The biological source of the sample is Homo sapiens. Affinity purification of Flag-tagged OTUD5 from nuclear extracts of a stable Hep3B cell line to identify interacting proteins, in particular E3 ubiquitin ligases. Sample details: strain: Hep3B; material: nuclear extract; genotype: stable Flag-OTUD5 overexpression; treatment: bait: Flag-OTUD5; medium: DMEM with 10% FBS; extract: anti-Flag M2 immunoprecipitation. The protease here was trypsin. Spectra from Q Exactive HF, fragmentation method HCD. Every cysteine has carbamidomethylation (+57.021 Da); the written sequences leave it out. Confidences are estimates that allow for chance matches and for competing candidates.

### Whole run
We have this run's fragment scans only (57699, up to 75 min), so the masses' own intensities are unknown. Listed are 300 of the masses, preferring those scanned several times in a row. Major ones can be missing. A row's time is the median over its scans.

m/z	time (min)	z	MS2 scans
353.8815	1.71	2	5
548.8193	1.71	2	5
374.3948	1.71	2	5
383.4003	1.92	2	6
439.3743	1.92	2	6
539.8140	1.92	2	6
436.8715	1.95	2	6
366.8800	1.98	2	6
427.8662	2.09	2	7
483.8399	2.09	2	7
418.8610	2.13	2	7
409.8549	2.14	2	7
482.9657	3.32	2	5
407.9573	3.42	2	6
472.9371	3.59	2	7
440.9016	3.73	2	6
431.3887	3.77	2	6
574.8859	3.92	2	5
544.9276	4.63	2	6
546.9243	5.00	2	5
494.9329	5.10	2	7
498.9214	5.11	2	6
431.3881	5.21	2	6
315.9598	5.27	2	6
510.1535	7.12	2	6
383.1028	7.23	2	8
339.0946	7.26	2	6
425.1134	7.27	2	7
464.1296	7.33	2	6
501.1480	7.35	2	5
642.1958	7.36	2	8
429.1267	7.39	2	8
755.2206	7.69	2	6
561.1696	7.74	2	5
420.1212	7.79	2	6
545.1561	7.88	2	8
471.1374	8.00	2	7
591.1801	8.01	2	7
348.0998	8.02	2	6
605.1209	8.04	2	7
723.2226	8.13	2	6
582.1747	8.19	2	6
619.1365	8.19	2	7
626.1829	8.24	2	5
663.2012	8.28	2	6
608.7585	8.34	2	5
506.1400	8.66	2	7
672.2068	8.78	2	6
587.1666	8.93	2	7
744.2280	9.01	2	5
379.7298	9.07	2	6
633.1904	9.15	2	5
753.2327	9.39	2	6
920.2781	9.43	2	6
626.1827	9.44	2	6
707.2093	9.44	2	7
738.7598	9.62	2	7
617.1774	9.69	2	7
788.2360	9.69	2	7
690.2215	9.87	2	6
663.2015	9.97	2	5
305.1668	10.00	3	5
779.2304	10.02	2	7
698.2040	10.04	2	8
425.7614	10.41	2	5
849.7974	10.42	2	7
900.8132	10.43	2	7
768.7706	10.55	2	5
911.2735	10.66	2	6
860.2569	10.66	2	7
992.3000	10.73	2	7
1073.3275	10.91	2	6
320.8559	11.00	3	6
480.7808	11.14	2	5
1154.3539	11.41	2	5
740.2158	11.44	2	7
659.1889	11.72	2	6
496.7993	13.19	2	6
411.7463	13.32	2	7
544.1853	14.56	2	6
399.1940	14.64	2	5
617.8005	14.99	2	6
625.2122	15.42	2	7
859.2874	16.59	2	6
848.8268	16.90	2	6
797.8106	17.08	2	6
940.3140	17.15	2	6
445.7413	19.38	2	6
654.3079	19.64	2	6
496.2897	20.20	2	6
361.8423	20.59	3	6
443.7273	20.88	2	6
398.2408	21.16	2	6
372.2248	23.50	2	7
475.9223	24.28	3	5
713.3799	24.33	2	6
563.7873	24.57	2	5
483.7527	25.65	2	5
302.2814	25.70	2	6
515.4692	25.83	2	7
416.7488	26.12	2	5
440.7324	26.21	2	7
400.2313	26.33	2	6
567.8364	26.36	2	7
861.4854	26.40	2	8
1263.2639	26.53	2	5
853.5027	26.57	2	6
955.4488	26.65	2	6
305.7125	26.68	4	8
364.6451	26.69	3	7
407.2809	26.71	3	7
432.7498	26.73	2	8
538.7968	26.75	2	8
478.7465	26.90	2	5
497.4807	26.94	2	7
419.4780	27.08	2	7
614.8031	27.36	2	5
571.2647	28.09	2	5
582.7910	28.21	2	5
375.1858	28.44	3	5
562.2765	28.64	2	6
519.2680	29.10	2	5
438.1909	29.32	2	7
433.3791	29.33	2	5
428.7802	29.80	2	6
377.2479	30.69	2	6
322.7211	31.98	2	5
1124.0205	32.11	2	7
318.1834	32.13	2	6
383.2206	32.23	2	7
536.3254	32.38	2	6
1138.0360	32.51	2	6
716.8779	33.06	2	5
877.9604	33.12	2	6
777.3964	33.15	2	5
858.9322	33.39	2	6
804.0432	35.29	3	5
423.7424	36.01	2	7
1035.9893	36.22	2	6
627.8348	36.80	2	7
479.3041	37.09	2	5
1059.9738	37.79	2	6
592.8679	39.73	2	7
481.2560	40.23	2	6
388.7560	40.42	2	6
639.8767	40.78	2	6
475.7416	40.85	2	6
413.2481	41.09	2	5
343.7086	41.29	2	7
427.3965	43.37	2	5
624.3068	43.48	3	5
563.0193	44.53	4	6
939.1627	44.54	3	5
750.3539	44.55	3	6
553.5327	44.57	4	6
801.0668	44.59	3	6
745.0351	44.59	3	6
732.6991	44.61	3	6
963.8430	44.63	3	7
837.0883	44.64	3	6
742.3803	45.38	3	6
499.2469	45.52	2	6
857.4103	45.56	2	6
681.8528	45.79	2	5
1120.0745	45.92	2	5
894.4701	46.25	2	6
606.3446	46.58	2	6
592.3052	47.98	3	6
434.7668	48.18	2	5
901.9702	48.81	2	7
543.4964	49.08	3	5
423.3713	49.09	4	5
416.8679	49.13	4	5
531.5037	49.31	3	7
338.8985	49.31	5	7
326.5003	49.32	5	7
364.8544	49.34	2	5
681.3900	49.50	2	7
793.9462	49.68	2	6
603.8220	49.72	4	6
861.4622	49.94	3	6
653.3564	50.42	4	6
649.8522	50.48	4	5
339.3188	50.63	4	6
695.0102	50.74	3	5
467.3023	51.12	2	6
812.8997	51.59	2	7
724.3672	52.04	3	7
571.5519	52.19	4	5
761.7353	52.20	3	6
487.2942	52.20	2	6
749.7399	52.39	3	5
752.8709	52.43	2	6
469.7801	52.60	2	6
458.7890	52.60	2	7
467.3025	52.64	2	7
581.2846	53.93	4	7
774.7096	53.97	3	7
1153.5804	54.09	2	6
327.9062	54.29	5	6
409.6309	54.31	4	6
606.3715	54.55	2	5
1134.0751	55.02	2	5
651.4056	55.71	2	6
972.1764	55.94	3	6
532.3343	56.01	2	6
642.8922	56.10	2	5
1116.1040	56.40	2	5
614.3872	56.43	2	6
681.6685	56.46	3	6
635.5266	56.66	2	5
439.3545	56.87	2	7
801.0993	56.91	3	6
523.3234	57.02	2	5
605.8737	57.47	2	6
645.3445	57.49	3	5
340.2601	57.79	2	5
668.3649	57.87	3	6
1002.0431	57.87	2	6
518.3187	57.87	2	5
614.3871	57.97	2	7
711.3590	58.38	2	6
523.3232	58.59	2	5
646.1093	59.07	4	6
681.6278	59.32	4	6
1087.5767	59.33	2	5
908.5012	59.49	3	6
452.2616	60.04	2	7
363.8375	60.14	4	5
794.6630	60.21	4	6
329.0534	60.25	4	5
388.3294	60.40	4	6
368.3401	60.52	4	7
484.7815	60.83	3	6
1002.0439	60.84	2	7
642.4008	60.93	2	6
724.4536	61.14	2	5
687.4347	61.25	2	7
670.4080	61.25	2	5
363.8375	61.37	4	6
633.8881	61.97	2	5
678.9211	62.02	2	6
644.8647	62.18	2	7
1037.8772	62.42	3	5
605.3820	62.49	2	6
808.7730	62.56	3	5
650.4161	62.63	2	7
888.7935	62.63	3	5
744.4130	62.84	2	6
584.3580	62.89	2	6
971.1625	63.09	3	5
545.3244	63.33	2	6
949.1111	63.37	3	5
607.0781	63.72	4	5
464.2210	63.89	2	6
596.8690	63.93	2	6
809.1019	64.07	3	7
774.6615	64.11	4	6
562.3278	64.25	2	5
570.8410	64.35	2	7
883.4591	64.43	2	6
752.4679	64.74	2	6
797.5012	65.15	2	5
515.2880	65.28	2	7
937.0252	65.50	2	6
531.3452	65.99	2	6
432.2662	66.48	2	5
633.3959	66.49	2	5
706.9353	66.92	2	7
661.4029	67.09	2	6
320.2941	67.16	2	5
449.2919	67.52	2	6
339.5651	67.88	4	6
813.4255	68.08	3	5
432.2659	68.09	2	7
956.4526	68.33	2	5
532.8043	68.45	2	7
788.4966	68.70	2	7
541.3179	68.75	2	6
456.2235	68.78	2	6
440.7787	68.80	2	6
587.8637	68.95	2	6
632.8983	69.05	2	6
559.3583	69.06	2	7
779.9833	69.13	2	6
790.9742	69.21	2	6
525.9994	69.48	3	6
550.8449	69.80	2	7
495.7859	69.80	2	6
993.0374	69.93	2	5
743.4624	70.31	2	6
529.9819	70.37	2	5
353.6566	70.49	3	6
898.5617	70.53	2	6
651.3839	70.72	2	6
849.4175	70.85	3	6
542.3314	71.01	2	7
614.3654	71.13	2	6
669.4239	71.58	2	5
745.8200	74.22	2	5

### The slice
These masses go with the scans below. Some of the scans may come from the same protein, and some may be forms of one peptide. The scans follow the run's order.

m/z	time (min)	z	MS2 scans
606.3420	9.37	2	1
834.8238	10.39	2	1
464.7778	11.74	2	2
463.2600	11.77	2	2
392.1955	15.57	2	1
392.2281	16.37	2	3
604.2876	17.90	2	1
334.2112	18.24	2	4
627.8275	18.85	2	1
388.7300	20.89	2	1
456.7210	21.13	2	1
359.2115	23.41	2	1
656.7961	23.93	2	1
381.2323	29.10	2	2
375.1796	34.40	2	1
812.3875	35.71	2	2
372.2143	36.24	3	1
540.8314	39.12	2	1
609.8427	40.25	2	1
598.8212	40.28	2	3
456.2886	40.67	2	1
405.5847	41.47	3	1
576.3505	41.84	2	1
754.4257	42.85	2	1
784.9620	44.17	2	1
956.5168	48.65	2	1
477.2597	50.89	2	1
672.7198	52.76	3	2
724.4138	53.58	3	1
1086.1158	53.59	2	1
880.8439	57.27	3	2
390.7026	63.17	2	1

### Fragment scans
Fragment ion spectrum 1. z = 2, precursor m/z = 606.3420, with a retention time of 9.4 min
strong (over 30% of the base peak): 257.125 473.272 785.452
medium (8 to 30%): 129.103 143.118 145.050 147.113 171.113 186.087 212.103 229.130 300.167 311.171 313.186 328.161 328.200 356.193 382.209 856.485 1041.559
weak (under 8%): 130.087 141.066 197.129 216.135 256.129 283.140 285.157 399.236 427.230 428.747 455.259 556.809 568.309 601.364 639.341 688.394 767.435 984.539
Ions assigned: y(1) at 147.113, y(5) at 473.272, y(6) at 601.364, y(7) at 688.394, y(8) at 785.452, y(9) at 856.485, y(9)²⁺ at 428.747, y(11) at 984.539, y(12) at 1041.559, y(13)²⁺ at 556.809, b(2) at 171.113, b(4) at 285.157, b(5) at 356.193, b(6) at 427.230, y(1)-H2O at 129.103, y(1)-NH3 at 130.087, y(5)-H2O at 455.259, y(8)-H2O at 767.435, a(2) at 143.118, a(5) at 328.200, a(6) at 399.236, int. AGG at 186.087, int. SK at 216.135, int. APS at 256.129, int. AGGA at 257.125, int. PSK at 313.186, int. PSKPAS at 568.309
Candidates:
1. VAGGAAPSKPASAK, 0.99
Source protein: Nucleolar and coiled-body phosphoprotein 1 (NOLC1, Q14978)

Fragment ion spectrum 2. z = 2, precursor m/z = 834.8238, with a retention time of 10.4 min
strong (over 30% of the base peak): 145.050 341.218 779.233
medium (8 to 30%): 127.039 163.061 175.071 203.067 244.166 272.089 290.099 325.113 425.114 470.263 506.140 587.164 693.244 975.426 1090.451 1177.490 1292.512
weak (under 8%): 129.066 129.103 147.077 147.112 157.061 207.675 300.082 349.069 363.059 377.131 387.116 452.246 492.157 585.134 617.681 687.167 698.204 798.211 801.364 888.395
Ions assigned: y(1) at 147.112, y(2) at 244.166, y(3) at 341.218, y(4) at 470.263, y(7) at 801.364, y(8) at 888.395, y(9) at 975.426, y(10) at 1090.451, y(11) at 1177.490, y(12) at 1292.512, b(2) at 175.071, b(3) at 290.099, b(4) at 377.131, b(5) at 492.157, y(1)-H2O at 129.103, y(4)-H2O at 452.246, b(2)-H2O at 157.061, b(3)-H2O at 272.089, a(2) at 147.077, int. SD at 203.067
Candidates:
1. SSDSDSDSSSEDEPPK, 0.99
Source protein: Nucleolar and coiled-body phosphoprotein 1 (NOLC1, Q14978)

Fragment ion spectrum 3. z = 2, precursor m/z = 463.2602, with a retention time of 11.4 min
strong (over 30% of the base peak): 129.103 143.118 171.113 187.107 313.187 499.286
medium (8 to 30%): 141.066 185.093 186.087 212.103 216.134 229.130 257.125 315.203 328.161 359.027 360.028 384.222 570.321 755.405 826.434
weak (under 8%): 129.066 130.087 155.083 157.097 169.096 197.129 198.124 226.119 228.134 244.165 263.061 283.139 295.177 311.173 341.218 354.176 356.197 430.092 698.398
Compared with scan 1, this peptide measures about 286.16 Da lighter. The peaks in common include that scan's b(2) and b(5). Shifted by that mass: scan 1's y(5) to 187.107 (y(2) here), y(6) to 315.203 (y(3) here), y(8) to 499.286 (y(5) here), y(9) to 570.321 (y(6) here), y(12) to 755.405 (y(9) here).
Ions assigned: y(2) at 187.107, y(3) at 315.203, y(5) at 499.286, y(6) at 570.321, y(9) at 755.405, y(10) at 826.434, b(2) at 171.113, b(3) at 228.134, b(5) at 356.197, y(2)-H2O at 169.096, y(4)-H2O at 384.222, a(2) at 143.118, int. AGG at 186.087, int. AGGA at 257.125, int. PSK-H2O at 295.177, int. PSK at 313.187
Candidates:
1. VAGGAAPSKPA, 0.99
Source protein: Nucleolar and coiled-body phosphoprotein 1 (NOLC1, Q14978)

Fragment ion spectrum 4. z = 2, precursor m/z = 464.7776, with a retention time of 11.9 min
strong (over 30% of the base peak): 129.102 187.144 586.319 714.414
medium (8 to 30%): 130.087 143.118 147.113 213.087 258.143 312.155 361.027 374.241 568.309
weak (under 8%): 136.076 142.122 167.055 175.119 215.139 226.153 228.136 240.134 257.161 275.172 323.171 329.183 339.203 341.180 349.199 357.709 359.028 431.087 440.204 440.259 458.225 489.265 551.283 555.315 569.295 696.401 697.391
Ions assigned: y(1) at 147.113, y(2) at 275.172, y(3) at 374.241, y(4) at 489.265, y(5) at 586.319, y(6) at 714.414, y(6)²⁺ at 357.709, b(2) at 215.139, b(5) at 555.315, y(1)-H2O at 129.102, y(1)-NH3 at 130.087, y(2)-H2O at 257.161, y(2)-NH3 at 258.143, y(5)-H2O at 568.309, y(5)-NH3 at 569.295, y(6)-H2O at 696.401, y(6)-NH3 at 697.391, y(6)-NH3²⁺ at 349.199, a(2) at 187.144, int. PD at 213.087, int. KP at 226.153, int. VQ at 228.136, int. PDV at 312.155, int. KPD at 341.180
Candidates:
1. TIKPDVQK, 0.99
Source protein: Peroxiredoxin-1 (PRDX1, Q06830)

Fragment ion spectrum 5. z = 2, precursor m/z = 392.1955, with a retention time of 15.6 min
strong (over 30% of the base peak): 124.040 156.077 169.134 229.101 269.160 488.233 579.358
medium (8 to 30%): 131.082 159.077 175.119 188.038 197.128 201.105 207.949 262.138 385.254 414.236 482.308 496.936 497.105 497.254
Ions assigned: y(1) at 156.077, y(2) at 269.160, y(4) at 497.254, b(2) at 159.077, a(2) at 131.082
Candidates:
1. TGQPMIH, 0.98
Source protein: RNA-binding protein EWS (EWSR1, Q01844)

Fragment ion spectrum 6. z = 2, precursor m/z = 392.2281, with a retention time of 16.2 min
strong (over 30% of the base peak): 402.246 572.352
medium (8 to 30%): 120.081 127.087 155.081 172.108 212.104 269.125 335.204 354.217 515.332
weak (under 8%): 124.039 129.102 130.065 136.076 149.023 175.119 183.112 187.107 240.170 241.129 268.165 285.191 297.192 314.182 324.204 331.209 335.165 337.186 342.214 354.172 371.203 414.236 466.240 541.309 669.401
Ions assigned: y(1) at 175.119, y(3) at 331.209, y(4) at 402.246, y(6) at 572.352, b(2) at 155.081, b(3) at 212.104, y(3)-NH3 at 314.182, a(2) at 127.087, int. PGL at 268.165
Candidates:
1. GPGLGAGVR, 0.55
2. GPGGLAGVR, 0.35
These differ by one swap of neighbours.
Source protein: Filamin-C (FLNC, Q14315), if the peptide is right

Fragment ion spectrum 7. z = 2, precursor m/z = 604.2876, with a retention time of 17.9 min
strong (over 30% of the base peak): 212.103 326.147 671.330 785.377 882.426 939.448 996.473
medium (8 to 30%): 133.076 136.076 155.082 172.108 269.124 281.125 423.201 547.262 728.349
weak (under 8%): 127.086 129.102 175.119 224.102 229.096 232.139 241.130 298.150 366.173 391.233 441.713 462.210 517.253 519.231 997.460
Ions assigned: y(1) at 175.119, y(2) at 232.139, y(5) at 517.253, y(7) at 671.330, y(8) at 728.349, y(9) at 785.377, y(10) at 882.426, y(10)²⁺ at 441.713, y(11) at 939.448, y(12) at 996.473, y(13)²⁺ at 547.262, b(3) at 212.103, b(4) at 269.124, b(5) at 326.147, b(6) at 423.201, b(7)-H2O at 462.210, b(8)-H2O at 519.231, a(4) at 241.130, a(5) at 298.150, int. GP-CO at 127.086, int. GP at 155.082
Candidates:
1. GGPGGPGGPGGPMGR, 0.99
Source protein: RNA-binding protein EWS (EWSR1, Q01844)

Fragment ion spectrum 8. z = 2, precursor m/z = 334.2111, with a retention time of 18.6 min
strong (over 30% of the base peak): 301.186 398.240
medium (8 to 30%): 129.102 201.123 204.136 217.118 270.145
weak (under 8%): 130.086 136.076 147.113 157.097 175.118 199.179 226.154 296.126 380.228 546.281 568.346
Ions assigned: y(1) at 147.113, y(2) at 204.136, y(3) at 301.186, y(4) at 398.240, y(6) at 568.346, b(2) at 157.097, y(1)-NH3 at 130.086, y(4)-H2O at 380.228, a(2) at 129.102
Candidates:
1. VGLPPGK, 0.99
Source protein: Nucleolar and coiled-body phosphoprotein 1 (NOLC1, Q14978)

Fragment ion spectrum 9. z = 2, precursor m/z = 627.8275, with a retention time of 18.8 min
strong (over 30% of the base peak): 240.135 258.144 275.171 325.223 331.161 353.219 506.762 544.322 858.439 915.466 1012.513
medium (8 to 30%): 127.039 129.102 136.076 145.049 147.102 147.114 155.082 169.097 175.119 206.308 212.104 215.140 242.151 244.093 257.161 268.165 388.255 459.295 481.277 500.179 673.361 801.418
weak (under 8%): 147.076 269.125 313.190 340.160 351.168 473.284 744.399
Ions assigned: y(1) at 175.119, y(4) at 473.284, y(5) at 544.322, y(6) at 673.361, y(7) at 744.399, y(8) at 801.418, y(9) at 858.439, y(10) at 915.466, y(11) at 1012.513, y(11)²⁺ at 506.762, y(2)-NH3 at 257.161, a(2) at 215.140, int. PGG at 212.104, int. PGGG at 269.125, int. PGGGA at 340.160
Candidates:
1. LEPGGGAEAQAVR, 0.99
Source protein: Filamin-C (FLNC, Q14315)

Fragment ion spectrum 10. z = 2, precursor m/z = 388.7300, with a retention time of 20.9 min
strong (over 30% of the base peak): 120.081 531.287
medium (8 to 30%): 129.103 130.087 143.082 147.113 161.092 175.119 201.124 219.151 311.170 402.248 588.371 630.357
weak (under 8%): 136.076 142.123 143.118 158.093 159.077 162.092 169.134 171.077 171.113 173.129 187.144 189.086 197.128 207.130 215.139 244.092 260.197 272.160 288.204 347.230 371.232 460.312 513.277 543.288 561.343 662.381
Ions assigned: y(1) at 147.113, y(2) at 260.197, y(3) at 347.230, y(4) at 460.312, y(5) at 588.371, b(2) at 189.086, y(1)-H2O at 129.103, y(1)-NH3 at 130.087, b(2)-H2O at 171.077, a(2) at 161.092
Candidates:
1. STQISLK, 0.99
Source protein: THAP domain-containing protein 10 (THAP10, Q9P2Z0)

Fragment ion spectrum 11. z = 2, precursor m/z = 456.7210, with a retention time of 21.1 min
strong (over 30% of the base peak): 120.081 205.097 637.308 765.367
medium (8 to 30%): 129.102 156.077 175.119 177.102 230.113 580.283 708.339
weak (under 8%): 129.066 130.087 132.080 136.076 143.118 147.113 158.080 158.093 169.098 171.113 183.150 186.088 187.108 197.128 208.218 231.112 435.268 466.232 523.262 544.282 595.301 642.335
Ions assigned: y(1) at 175.119, y(3) at 466.232, y(4) at 523.262, y(5) at 637.308, y(1)-NH3 at 158.093, Imm-Y at 136.076
Candidates:
1. KM[+15.9949]NGYQR, 0.75
Source protein: Coiled-coil domain-containing protein 146 (CCDC146, Q8IYE0), if the peptide is right

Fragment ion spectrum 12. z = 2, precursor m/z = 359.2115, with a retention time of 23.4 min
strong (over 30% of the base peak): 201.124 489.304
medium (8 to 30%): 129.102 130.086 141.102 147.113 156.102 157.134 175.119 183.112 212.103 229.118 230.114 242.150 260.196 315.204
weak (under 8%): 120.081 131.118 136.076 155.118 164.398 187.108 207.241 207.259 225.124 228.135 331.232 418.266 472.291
Ions assigned: y(1) at 147.113, y(2) at 260.196, y(3) at 331.232, y(4) at 418.266, y(5) at 489.304, b(2) at 229.118, y(1)-H2O at 129.102, y(1)-NH3 at 130.086, a(2) at 201.124, int. ASA-H2O at 212.103, int. ASA at 230.114
Candidates:
1. DIASAIK, 0.98
Source protein: Programmed cell death protein 10 (PDCD10, Q9BUL8)

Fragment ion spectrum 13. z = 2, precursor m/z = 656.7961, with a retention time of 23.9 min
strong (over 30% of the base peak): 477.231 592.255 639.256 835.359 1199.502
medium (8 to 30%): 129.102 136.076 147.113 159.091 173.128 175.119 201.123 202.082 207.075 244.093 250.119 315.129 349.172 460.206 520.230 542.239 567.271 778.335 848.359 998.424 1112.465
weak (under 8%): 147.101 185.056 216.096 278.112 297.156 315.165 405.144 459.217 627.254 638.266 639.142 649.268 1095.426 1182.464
Ions assigned: y(1) at 147.113, y(3) at 349.172, y(4) at 477.231, y(5) at 592.255, y(6) at 778.335, y(7) at 835.359, y(8) at 998.424, y(9) at 1112.465, y(10) at 1199.502, b(2) at 201.123, b(3) at 315.165, y(1)-H2O at 129.102, y(4)-H2O at 459.217, y(4)-NH3 at 460.206, y(10)-NH3 at 1182.464, b(3)-H2O at 297.156, a(2) at 173.128, int. SN at 202.082, int. QS at 216.096, int. DQ at 244.093, int. NY-CO at 250.119, int. NY at 278.112, Imm-Y at 136.076, Imm-W at 159.091
Candidates:
1. ISNYGWDQSDK, 0.99
Source protein: Calcyclin-binding protein (CACYBP, Q9HB71)

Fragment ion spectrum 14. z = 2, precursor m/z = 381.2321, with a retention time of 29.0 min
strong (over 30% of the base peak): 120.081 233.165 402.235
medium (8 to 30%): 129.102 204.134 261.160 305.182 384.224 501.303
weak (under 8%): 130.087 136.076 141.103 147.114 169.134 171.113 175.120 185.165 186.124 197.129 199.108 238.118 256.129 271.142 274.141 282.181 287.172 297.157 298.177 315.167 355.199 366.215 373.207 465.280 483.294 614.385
Ions assigned: y(1) at 147.114, y(2) at 204.134, y(3) at 305.182, y(4) at 402.235, y(5) at 501.303, y(6) at 614.385, b(2) at 261.160, y(1)-H2O at 129.102, y(1)-NH3 at 130.087, y(2)-H2O at 186.124, y(3)-H2O at 287.172, y(4)-H2O at 384.224, y(5)-H2O at 483.294, a(2) at 233.165, int. VP-CO at 169.134, int. PT-CO at 171.113, int. VP at 197.129, int. PT at 199.108, int. PTG-H2O at 238.118, int. PTG at 256.129, int. VPT at 298.177, int. VPTG at 355.199, Imm-F at 120.081
Candidates:
1. FIVPTGK, 0.99
Source protein: Far upstream element-binding protein 1 (FUBP1, Q96AE4)

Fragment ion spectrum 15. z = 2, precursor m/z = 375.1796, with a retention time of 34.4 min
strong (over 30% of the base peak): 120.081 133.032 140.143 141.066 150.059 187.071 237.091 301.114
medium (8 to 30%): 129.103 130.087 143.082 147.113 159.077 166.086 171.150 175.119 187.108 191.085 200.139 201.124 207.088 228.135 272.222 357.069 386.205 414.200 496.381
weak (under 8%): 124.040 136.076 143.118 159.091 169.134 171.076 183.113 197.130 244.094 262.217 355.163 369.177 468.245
Ions assigned: y(1) at 150.059, y(2) at 237.091, b(2) at 187.071, b(3) at 301.114, b(4) at 414.200, a(2) at 159.077, a(4) at 386.205
Candidates:
1. GENLVSM, 0.95
Source protein: Small nuclear ribonucleoprotein-associated proteins B and B' (SNRPB, P14678) (or a close relative)

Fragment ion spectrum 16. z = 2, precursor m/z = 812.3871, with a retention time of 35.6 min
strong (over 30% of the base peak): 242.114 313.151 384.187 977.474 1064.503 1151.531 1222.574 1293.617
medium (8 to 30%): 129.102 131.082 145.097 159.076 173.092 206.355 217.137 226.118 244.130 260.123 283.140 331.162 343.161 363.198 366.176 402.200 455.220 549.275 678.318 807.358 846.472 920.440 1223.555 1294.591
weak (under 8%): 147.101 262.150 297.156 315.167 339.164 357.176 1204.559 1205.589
Ions assigned: -
Candidates: unassigned

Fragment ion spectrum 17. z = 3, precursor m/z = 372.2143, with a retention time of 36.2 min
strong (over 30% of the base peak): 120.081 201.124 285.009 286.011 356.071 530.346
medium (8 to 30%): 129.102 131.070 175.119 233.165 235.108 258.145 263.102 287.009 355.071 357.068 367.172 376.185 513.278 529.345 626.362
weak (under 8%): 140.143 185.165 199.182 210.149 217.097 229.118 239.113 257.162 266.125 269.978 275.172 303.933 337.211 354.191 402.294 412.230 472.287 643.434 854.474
Ions assigned: y(2) at 275.172, y(3) at 412.230, y(4) at 513.278, y(5) at 626.362, y(7) at 854.474, b(3) at 376.185, y(1)-H2O at 129.102, y(2)-H2O at 257.162, y(2)-NH3 at 258.145, a(2) at 233.165, int. THQ at 367.172, Imm-F at 120.081
Candidates:
1. IFDLITHQK, 0.99
Source protein: Zinc finger homeobox protein 4 (ZFHX4, Q86UP3)

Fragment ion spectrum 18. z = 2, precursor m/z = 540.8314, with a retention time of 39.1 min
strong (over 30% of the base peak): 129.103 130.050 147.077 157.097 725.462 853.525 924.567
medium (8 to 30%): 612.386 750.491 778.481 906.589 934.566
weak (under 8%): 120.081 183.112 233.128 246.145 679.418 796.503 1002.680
Ions assigned: y(1) at 147.077, y(2) at 246.145, y(5) at 612.386, y(6) at 725.462, y(7) at 796.503, y(8) at 853.525, y(9) at 924.567, b(2) at 157.097, b(10) at 934.566, y(1)-NH3 at 130.050, a(2) at 129.103, a(10) at 906.589
Candidates:
1. GVAGALRPLVQ, 0.99
Source protein: Cytochrome b-c1 complex subunit Rieske, mitochondrial (UQCRFS1, P47985) (or a close relative)

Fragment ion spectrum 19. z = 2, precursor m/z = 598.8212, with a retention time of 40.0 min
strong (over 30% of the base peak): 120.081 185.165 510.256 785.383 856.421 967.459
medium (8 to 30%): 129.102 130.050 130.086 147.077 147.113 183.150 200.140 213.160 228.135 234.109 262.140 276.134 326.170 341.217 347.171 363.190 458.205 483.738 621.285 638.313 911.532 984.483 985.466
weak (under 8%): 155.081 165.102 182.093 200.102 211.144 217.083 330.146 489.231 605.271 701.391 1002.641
Ions assigned: y(1) at 147.113, y(2) at 262.140, y(3) at 363.190, y(4) at 510.256, y(5) at 638.313, y(6) at 785.383, y(7) at 856.421, y(8) at 984.483, b(2) at 213.160, b(3) at 341.217, y(1)-H2O at 129.102, y(1)-NH3 at 130.086, y(5)-NH3 at 621.285, y(8)-NH3 at 967.459, y(8)-H2O²⁺ at 483.738, a(2) at 185.165, int. QA at 200.102, int. VQ-CO at 200.140, int. TD at 217.083, int. VQ at 228.135, int. FQ at 276.134, int. QAF at 347.171, Imm-F at 120.081
Candidates:
1. LVQAFQFTDK, 0.99
Source protein: Peroxiredoxin-1 (PRDX1, Q06830)

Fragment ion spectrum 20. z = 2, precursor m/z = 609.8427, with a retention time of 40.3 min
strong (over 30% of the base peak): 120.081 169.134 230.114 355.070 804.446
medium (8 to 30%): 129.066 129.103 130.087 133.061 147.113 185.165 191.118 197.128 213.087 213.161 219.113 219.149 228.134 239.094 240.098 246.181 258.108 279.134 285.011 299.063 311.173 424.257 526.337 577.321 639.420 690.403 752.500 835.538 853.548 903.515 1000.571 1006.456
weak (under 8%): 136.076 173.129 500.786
Ions assigned: y(1) at 147.113, y(2) at 246.181, y(5) at 577.321, y(6) at 690.403, y(7) at 804.446, y(8) at 903.515, y(9) at 1000.571, y(9)²⁺ at 500.786, b(2) at 219.113, y(1)-H2O at 129.103, y(1)-NH3 at 130.087, a(2) at 191.118, int. PVN at 311.173, int. PVNI at 424.257, Imm-F at 120.081
Candidates:
1. FAPVNITTEVK, 0.99
Source protein: Elongation factor 1-alpha 2 (EEF1A2, Q05639)

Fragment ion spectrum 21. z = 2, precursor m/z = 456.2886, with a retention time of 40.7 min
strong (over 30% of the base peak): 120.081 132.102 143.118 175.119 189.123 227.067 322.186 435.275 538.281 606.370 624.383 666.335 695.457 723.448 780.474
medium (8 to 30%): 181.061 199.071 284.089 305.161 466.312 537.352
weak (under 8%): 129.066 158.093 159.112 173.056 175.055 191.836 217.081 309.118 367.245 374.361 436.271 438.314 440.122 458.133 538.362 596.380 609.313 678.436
Ions assigned: y(1) at 132.102, y(2) at 189.123, b(3) at 367.245, b(4) at 466.312, b(5) at 537.352, b(6) at 624.383, b(7) at 723.448, b(8) at 780.474, b(6)-H2O at 606.370, a(7) at 695.457
Candidates:
1. RPLVASVGL, 0.99
Source protein: Cytochrome b-c1 complex subunit Rieske, mitochondrial (UQCRFS1, P47985) (or a close relative)

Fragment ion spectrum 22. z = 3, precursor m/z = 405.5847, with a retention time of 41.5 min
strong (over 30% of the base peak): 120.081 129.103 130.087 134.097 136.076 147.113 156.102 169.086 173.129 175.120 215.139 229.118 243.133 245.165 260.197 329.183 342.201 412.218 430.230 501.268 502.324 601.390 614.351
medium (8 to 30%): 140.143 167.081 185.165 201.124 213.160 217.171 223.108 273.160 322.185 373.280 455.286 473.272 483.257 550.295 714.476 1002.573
Ions assigned: y(1) at 147.113, y(2) at 260.197, y(3) at 373.280, y(4) at 502.324, y(5) at 601.390, y(6) at 714.476, b(5) at 614.351, y(1)-H2O at 129.103, y(1)-NH3 at 130.087, int. LVE at 342.201, int. LVEL at 455.286
Candidates:
1. ALCRLVELLK, 0.90
Source protein: WASH complex subunit 4 (WASHC4, Q2M389)

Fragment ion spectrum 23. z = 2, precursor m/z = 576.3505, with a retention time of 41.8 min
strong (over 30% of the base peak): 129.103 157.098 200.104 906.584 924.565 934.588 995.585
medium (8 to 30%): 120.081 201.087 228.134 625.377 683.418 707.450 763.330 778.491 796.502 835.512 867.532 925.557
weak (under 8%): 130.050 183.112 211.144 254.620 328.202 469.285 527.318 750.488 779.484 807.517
Compared with scan 18, this peptide measures about 71.04 Da heavier. The peaks in common include scan 18's b(2). Shifted by that mass: scan 18's y(5) to 683.418 (y(6) here), y(6) to 796.502 (y(7) here), y(7) to 867.532 (y(8) here), y(8) to 924.565 (y(9) here), y(9) to 995.585 (y(10) here).
Ions assigned: y(5) at 527.318, y(6) at 683.418, y(7) at 796.502, y(8) at 867.532, y(9) at 924.565, y(10) at 995.585, b(2) at 157.098, b(3) at 228.134, b(6) at 469.285, b(7) at 625.377, b(9) at 835.512, b(10) at 934.588, y(2)-H2O at 200.104, y(2)-NH3 at 201.087, y(7)-NH3 at 779.484, a(2) at 129.103, a(9) at 807.517, a(10) at 906.584, int. PL at 211.144
Candidates:
1. GVAGALRPLVQA, 0.99
Source protein: Cytochrome b-c1 complex subunit Rieske, mitochondrial (UQCRFS1, P47985) (or a close relative)

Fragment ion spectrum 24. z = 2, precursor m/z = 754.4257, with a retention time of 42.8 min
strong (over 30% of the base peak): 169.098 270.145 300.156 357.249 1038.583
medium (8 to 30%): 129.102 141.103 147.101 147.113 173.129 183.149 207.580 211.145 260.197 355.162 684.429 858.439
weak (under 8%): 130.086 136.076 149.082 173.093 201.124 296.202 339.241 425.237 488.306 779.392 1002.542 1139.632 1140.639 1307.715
Ions assigned: y(1) at 147.113, y(2) at 260.197, y(4) at 488.306, y(6) at 684.429, y(9) at 1038.583, y(10) at 1139.632, y(12) at 1307.715, b(2) at 201.124, y(1)-H2O at 129.102, y(1)-NH3 at 130.086, a(2) at 173.129, int. PAT at 270.145, int. PEQ at 355.162, int. PVLD at 425.237, y(10) 13C at 1140.639
Candidates:
1. TVPATPEQPVLDLK, 0.99
Source protein: Cytochrome b-c1 complex subunit Rieske, mitochondrial (UQCRFS1, P47985) (or a close relative)

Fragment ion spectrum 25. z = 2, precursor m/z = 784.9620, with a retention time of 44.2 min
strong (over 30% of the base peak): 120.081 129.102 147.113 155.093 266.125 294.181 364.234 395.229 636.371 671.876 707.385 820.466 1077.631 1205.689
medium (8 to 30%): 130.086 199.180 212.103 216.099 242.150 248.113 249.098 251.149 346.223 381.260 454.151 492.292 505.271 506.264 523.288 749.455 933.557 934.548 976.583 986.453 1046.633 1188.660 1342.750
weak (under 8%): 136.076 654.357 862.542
Ions assigned: y(1) at 147.113, y(2) at 294.181, y(3) at 395.229, y(4) at 523.288, y(5) at 636.371, y(6) at 749.455, y(7) at 862.542, y(8) at 976.583, y(9) at 1077.631, y(10) at 1205.689, y(11) at 1342.750, y(11)²⁺ at 671.876, b(3) at 364.234, b(4) at 492.292, b(6) at 707.385, b(7) at 820.466, b(8) at 933.557, b(9) at 1046.633, y(1)-H2O at 129.102, y(1)-NH3 at 130.086, y(4)-NH3 at 506.264, y(10)-NH3 at 1188.660, b(3)-H2O at 346.223, a(2) at 199.180, int. TN at 216.099, int. LQ at 242.150, int. IH at 251.149, int. HQ at 266.125, Imm-F at 120.081
Candidates:
1. LIHQTNLILQTFK, 0.99
Source protein: Programmed cell death protein 10 (PDCD10, Q9BUL8)

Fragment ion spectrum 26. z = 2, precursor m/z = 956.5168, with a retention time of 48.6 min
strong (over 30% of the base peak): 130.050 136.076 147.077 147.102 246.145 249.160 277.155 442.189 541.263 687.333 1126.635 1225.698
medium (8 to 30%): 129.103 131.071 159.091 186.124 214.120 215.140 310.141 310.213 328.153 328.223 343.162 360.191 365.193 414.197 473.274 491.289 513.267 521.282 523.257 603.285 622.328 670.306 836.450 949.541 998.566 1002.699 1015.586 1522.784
Ions assigned: y(1) at 147.077, y(2) at 246.145, y(3) at 360.191, y(6) at 687.333, y(14) at 1522.784, b(2) at 277.155, b(4) at 491.289, b(9) at 998.566, b(10) at 1126.635, b(11) at 1225.698, y(1)-NH3 at 130.050, y(3)-NH3 at 343.162, y(6)-NH3 at 670.306, b(4)-H2O at 473.274, a(2) at 249.160, int. NV-CO at 186.124, int. NV at 214.120, int. IT at 215.140, int. PTE-H2O at 310.141, int. ITL-H2O at 310.213, int. PTE at 328.153, int. ITL at 328.223, int. VHQ at 365.193, int. PTENV at 541.263, Imm-Y at 136.076
Candidates:
1. IYITLTGVHQVPTENVQ, 0.99
Source protein: Calcyclin-binding protein (CACYBP, Q9HB71)

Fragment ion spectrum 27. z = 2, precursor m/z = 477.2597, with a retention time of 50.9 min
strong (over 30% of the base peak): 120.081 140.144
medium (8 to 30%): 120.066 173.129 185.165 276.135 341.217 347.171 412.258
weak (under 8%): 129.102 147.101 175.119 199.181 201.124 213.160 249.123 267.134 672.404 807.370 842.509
Compared with scan 19, this peptide measures about 243.12 Da lighter. Recurring here: scan 19's b(2) and b(3). Moved by the same mass: that scan's y(3) to 120.066 (y(1) here), y(4) to 267.134 (y(2) here).
Ions assigned: y(1) at 120.066, y(2) at 267.134, b(2) at 213.160, b(3) at 341.217, b(4) at 412.258, y(2)-H2O at 249.123, a(2) at 185.165, int. FQ at 276.135, int. QAF at 347.171, Imm-F at 120.081
Candidates:
1. LVQAFQFT, 0.99
Source protein: Peroxiredoxin-1 (PRDX1, Q06830)

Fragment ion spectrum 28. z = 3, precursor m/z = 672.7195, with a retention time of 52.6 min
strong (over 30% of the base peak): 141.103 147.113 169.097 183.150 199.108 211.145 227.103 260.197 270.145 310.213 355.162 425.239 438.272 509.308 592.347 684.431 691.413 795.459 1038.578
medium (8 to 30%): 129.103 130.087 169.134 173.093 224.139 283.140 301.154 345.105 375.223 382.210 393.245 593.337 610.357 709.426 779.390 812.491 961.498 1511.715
Against scan 24, this peptide measures about 508.30 Da heavier. The peaks in common include scan 24's y(1), y(2), y(6) and y(9). Moved by the same mass: that scan's b(2) to 709.426 (b(7) here).
Ions assigned: y(1) at 147.113, y(2) at 260.197, y(3) at 375.223, y(6) at 684.431, y(7) at 812.491, y(9) at 1038.578, b(2) at 211.145, b(3) at 310.213, b(4) at 438.272, b(5) at 509.308, b(6) at 610.357, b(7) at 709.426, y(1)-H2O at 129.103, y(1)-NH3 at 130.087, y(7)-NH3 at 795.459, b(6)-H2O at 592.347, b(7)-H2O at 691.413, a(2) at 183.150, int. PA-CO at 141.103, int. PA at 169.097, int. AT at 173.093, int. TP at 199.108, int. PE at 227.103, int. PAT at 270.145, int. QAT-H2O at 283.140, int. QAT at 301.154, int. PEQ at 355.162, int. PVLD at 425.239
Candidates:
1. PLVQATVPATPEQPVLDLK, 0.99
Source protein: Cytochrome b-c1 complex subunit Rieske, mitochondrial (UQCRFS1, P47985) (or a close relative)

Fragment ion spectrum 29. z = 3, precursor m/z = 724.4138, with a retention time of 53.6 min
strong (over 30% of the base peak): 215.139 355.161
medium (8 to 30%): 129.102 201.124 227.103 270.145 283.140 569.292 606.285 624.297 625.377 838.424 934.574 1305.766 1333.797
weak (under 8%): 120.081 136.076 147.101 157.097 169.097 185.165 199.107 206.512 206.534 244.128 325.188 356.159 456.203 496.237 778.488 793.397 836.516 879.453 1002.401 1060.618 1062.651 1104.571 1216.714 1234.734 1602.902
Against scan 23, this peptide measures about 1019.53 Da heavier. Shared peaks include that scan's b(2), b(7) and b(10).
Ions assigned: y(2) at 215.139, y(5) at 569.292, y(8) at 838.424, b(2) at 157.097, b(7) at 625.377, b(10) at 934.574, b(11) at 1062.651, b(13) at 1234.734, b(14) at 1333.797, b(17) at 1602.902, y(3)-H2O at 325.188, b(13)-H2O at 1216.714, a(2) at 129.102, int. PA at 169.097, int. TP at 199.107, int. TV at 201.124, int. PE at 227.103, int. PAT at 270.145, int. PEQ at 355.161, int. PATPE at 496.237, int. PATPEQ at 624.297
Candidates:
1. GVAGALRPLVQATVPATPEQPV, 0.90
Source protein: Cytochrome b-c1 complex subunit Rieske, mitochondrial (UQCRFS1, P47985) (or a close relative)

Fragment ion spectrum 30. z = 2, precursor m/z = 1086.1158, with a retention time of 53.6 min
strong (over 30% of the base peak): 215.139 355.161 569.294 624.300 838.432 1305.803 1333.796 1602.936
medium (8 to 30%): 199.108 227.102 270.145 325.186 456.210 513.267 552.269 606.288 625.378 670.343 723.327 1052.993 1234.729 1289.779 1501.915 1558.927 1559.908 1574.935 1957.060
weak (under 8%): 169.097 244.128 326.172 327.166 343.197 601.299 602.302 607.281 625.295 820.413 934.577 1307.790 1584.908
The same neutral mass as scan 29, in a different charge state and at about the same time. The peaks in common include that scan's b(7), b(10), b(13), b(14), b(17), y(2), y(5) and y(8).
Ions assigned: y(2) at 215.139, y(3) at 343.197, y(5) at 569.294, y(6) at 670.343, y(8) at 838.432, b(7) at 625.378, b(10) at 934.577, b(13) at 1234.729, b(14) at 1333.796, b(17) at 1602.936, y(3)-H2O at 325.186, y(3)-NH3 at 326.172, y(5)-NH3 at 552.269, a(14) at 1305.803, a(17) at 1574.935, int. PA at 169.097, int. TP at 199.108, int. PE at 227.102, int. PAT at 270.145, int. PEQ at 355.161, int. TPEQ at 456.210, int. PATPEQ at 624.300
Candidates:
1. GVAGALRPLVQATVPATPEQPV, 0.90
Source protein: Cytochrome b-c1 complex subunit Rieske, mitochondrial (UQCRFS1, P47985) (or a close relative)

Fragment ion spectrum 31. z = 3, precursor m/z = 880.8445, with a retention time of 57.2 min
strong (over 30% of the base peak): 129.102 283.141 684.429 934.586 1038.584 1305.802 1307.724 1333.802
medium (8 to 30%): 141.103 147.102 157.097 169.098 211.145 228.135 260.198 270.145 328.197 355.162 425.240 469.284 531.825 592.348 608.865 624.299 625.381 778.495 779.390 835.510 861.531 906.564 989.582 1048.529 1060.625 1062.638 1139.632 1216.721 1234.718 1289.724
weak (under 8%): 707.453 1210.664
Relative to scan 29, the neutral mass is about 469.29 Da heavier. The peaks in common include that scan's b(2), b(7), b(10), b(11), b(13) and b(14). Shifted by that mass: that scan's y(2) to 684.429 (y(6) here), y(5) to 1038.584 (y(9) here), y(8) to 1307.724 (y(12) here).
Ions assigned: y(2) at 260.198, y(6) at 684.429, y(9) at 1038.584, y(10) at 1139.632, y(11) at 1210.664, y(12) at 1307.724, b(2) at 157.097, b(3) at 228.135, b(7) at 625.381, b(9) at 835.510, b(10) at 934.586, b(11) at 1062.638, b(11)²⁺ at 531.825, b(13) at 1234.718, b(14) at 1333.802, y(12)-H2O at 1289.724, b(13)-H2O at 1216.721, b(13)-H2O²⁺ at 608.865, a(2) at 129.102, a(14) at 1305.802, int. PA-CO at 141.103, int. PA at 169.098, int. PL at 211.145, int. PAT at 270.145, int. PEQ at 355.162, int. PVLD at 425.240, int. PATPEQ at 624.299
Candidates:
1. GVAGALRPLVQATVPATPEQPVLDLK, 0.99
Source protein: Cytochrome b-c1 complex subunit Rieske, mitochondrial (UQCRFS1, P47985) (or a close relative)

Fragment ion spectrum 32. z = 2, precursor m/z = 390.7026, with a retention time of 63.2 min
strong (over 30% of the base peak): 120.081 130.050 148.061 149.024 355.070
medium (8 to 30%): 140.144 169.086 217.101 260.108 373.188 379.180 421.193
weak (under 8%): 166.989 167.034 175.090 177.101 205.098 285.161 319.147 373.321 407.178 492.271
Ions assigned: y(1) at 148.061, b(3) at 260.108, b(4) at 373.188, y(1)-H2O at 130.050, a(2) at 175.090, Imm-F at 120.081
Candidates:
1. MAGILFE, 0.90
Source protein: DNA-directed RNA polymerases I, II, and III subunit RPABC3 (POLR2H, P52434)

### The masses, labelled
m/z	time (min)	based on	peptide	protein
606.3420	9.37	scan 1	VAGGAAPSKPASAK	NOLC1
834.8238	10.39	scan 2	SSDSDSDSSSEDEPPK	NOLC1
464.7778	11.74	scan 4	TIKPDVQK	PRDX1
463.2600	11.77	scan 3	VAGGAAPSKPA	NOLC1
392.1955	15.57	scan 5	TGQPMIH	EWSR1
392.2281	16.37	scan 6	GPGLGAGVR (uncertain)	FLNC, if the peptide is right
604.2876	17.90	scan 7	GGPGGPGGPGGPMGR	EWSR1
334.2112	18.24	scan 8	VGLPPGK	NOLC1
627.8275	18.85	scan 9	LEPGGGAEAQAVR	FLNC
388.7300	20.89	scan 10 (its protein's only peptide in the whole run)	STQISLK	THAP10 (rests on one peptide)
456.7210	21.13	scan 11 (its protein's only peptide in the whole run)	KM[+15.9949]NGYQR (uncertain)	CCDC146, if the peptide is right (rests on one peptide)
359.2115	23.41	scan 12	DIASAIK	PDCD10
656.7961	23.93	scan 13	ISNYGWDQSDK	CACYBP
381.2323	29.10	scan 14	FIVPTGK	FUBP1
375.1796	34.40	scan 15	GENLVSM	SNRPB (or a close relative)
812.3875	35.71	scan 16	no label	-
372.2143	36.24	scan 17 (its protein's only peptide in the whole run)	IFDLITHQK	ZFHX4 (rests on one peptide)
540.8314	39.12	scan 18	GVAGALRPLVQ	UQCRFS1 (or a close relative)
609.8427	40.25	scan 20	FAPVNITTEVK	EEF1A2
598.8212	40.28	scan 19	LVQAFQFTDK	PRDX1
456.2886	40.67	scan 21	RPLVASVGL	UQCRFS1 (or a close relative)
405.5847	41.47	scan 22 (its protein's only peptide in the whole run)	ALCRLVELLK	WASHC4 (rests on one peptide)
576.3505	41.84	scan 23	GVAGALRPLVQA	UQCRFS1 (or a close relative)
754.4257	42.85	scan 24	TVPATPEQPVLDLK	UQCRFS1 (or a close relative)
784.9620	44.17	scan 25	LIHQTNLILQTFK	PDCD10
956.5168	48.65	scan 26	IYITLTGVHQVPTENVQ	CACYBP
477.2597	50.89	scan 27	LVQAFQFT	PRDX1
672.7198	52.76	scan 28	PLVQATVPATPEQPVLDLK	UQCRFS1 (or a close relative)
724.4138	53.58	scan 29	GVAGALRPLVQATVPATPEQPV	UQCRFS1 (or a close relative)
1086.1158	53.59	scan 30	GVAGALRPLVQATVPATPEQPV	UQCRFS1 (or a close relative)
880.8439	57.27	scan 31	GVAGALRPLVQATVPATPEQPVLDLK	UQCRFS1 (or a close relative)
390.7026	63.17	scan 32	MAGILFE	POLR2H

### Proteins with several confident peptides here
- Scans 1, 2, 3 and 8: 4 peptides of Nucleolar and coiled-body phosphoprotein 1 (NOLC1, Q14978). These scans cover residues 112-118, 166-181 and 497-510 of its 699 residues.
- Scans 4, 19 and 27: 3 peptides of Peroxiredoxin-1 (PRDX1, Q06830). These scans cover residues 159-168 and 183-190 of its 199 residues.
- Scans 5 and 7: 2 peptides of RNA-binding protein EWS (EWSR1, Q01844). These scans cover residues 393-399 and 472-486 of its 656 residues.
- Scans 12 and 25: 2 peptides of Programmed cell death protein 10 (PDCD10, Q9BUL8). These scans cover residues 133-139 and 197-209 of its 212 residues.
- Scans 13 and 26: 2 peptides of Calcyclin-binding protein (CACYBP, Q9HB71). These scans cover residues 75-85 and 89-105 of its 228 residues.
- Scans 18, 21, 23, 24, 28, 29, 30 and 31: 7 peptides of Cytochrome b-c1 complex subunit Rieske, mitochondrial (UQCRFS1, P47985). These scans cover residues 21-46 and 62-70 of its 274 residues. Each could also come from a close relative.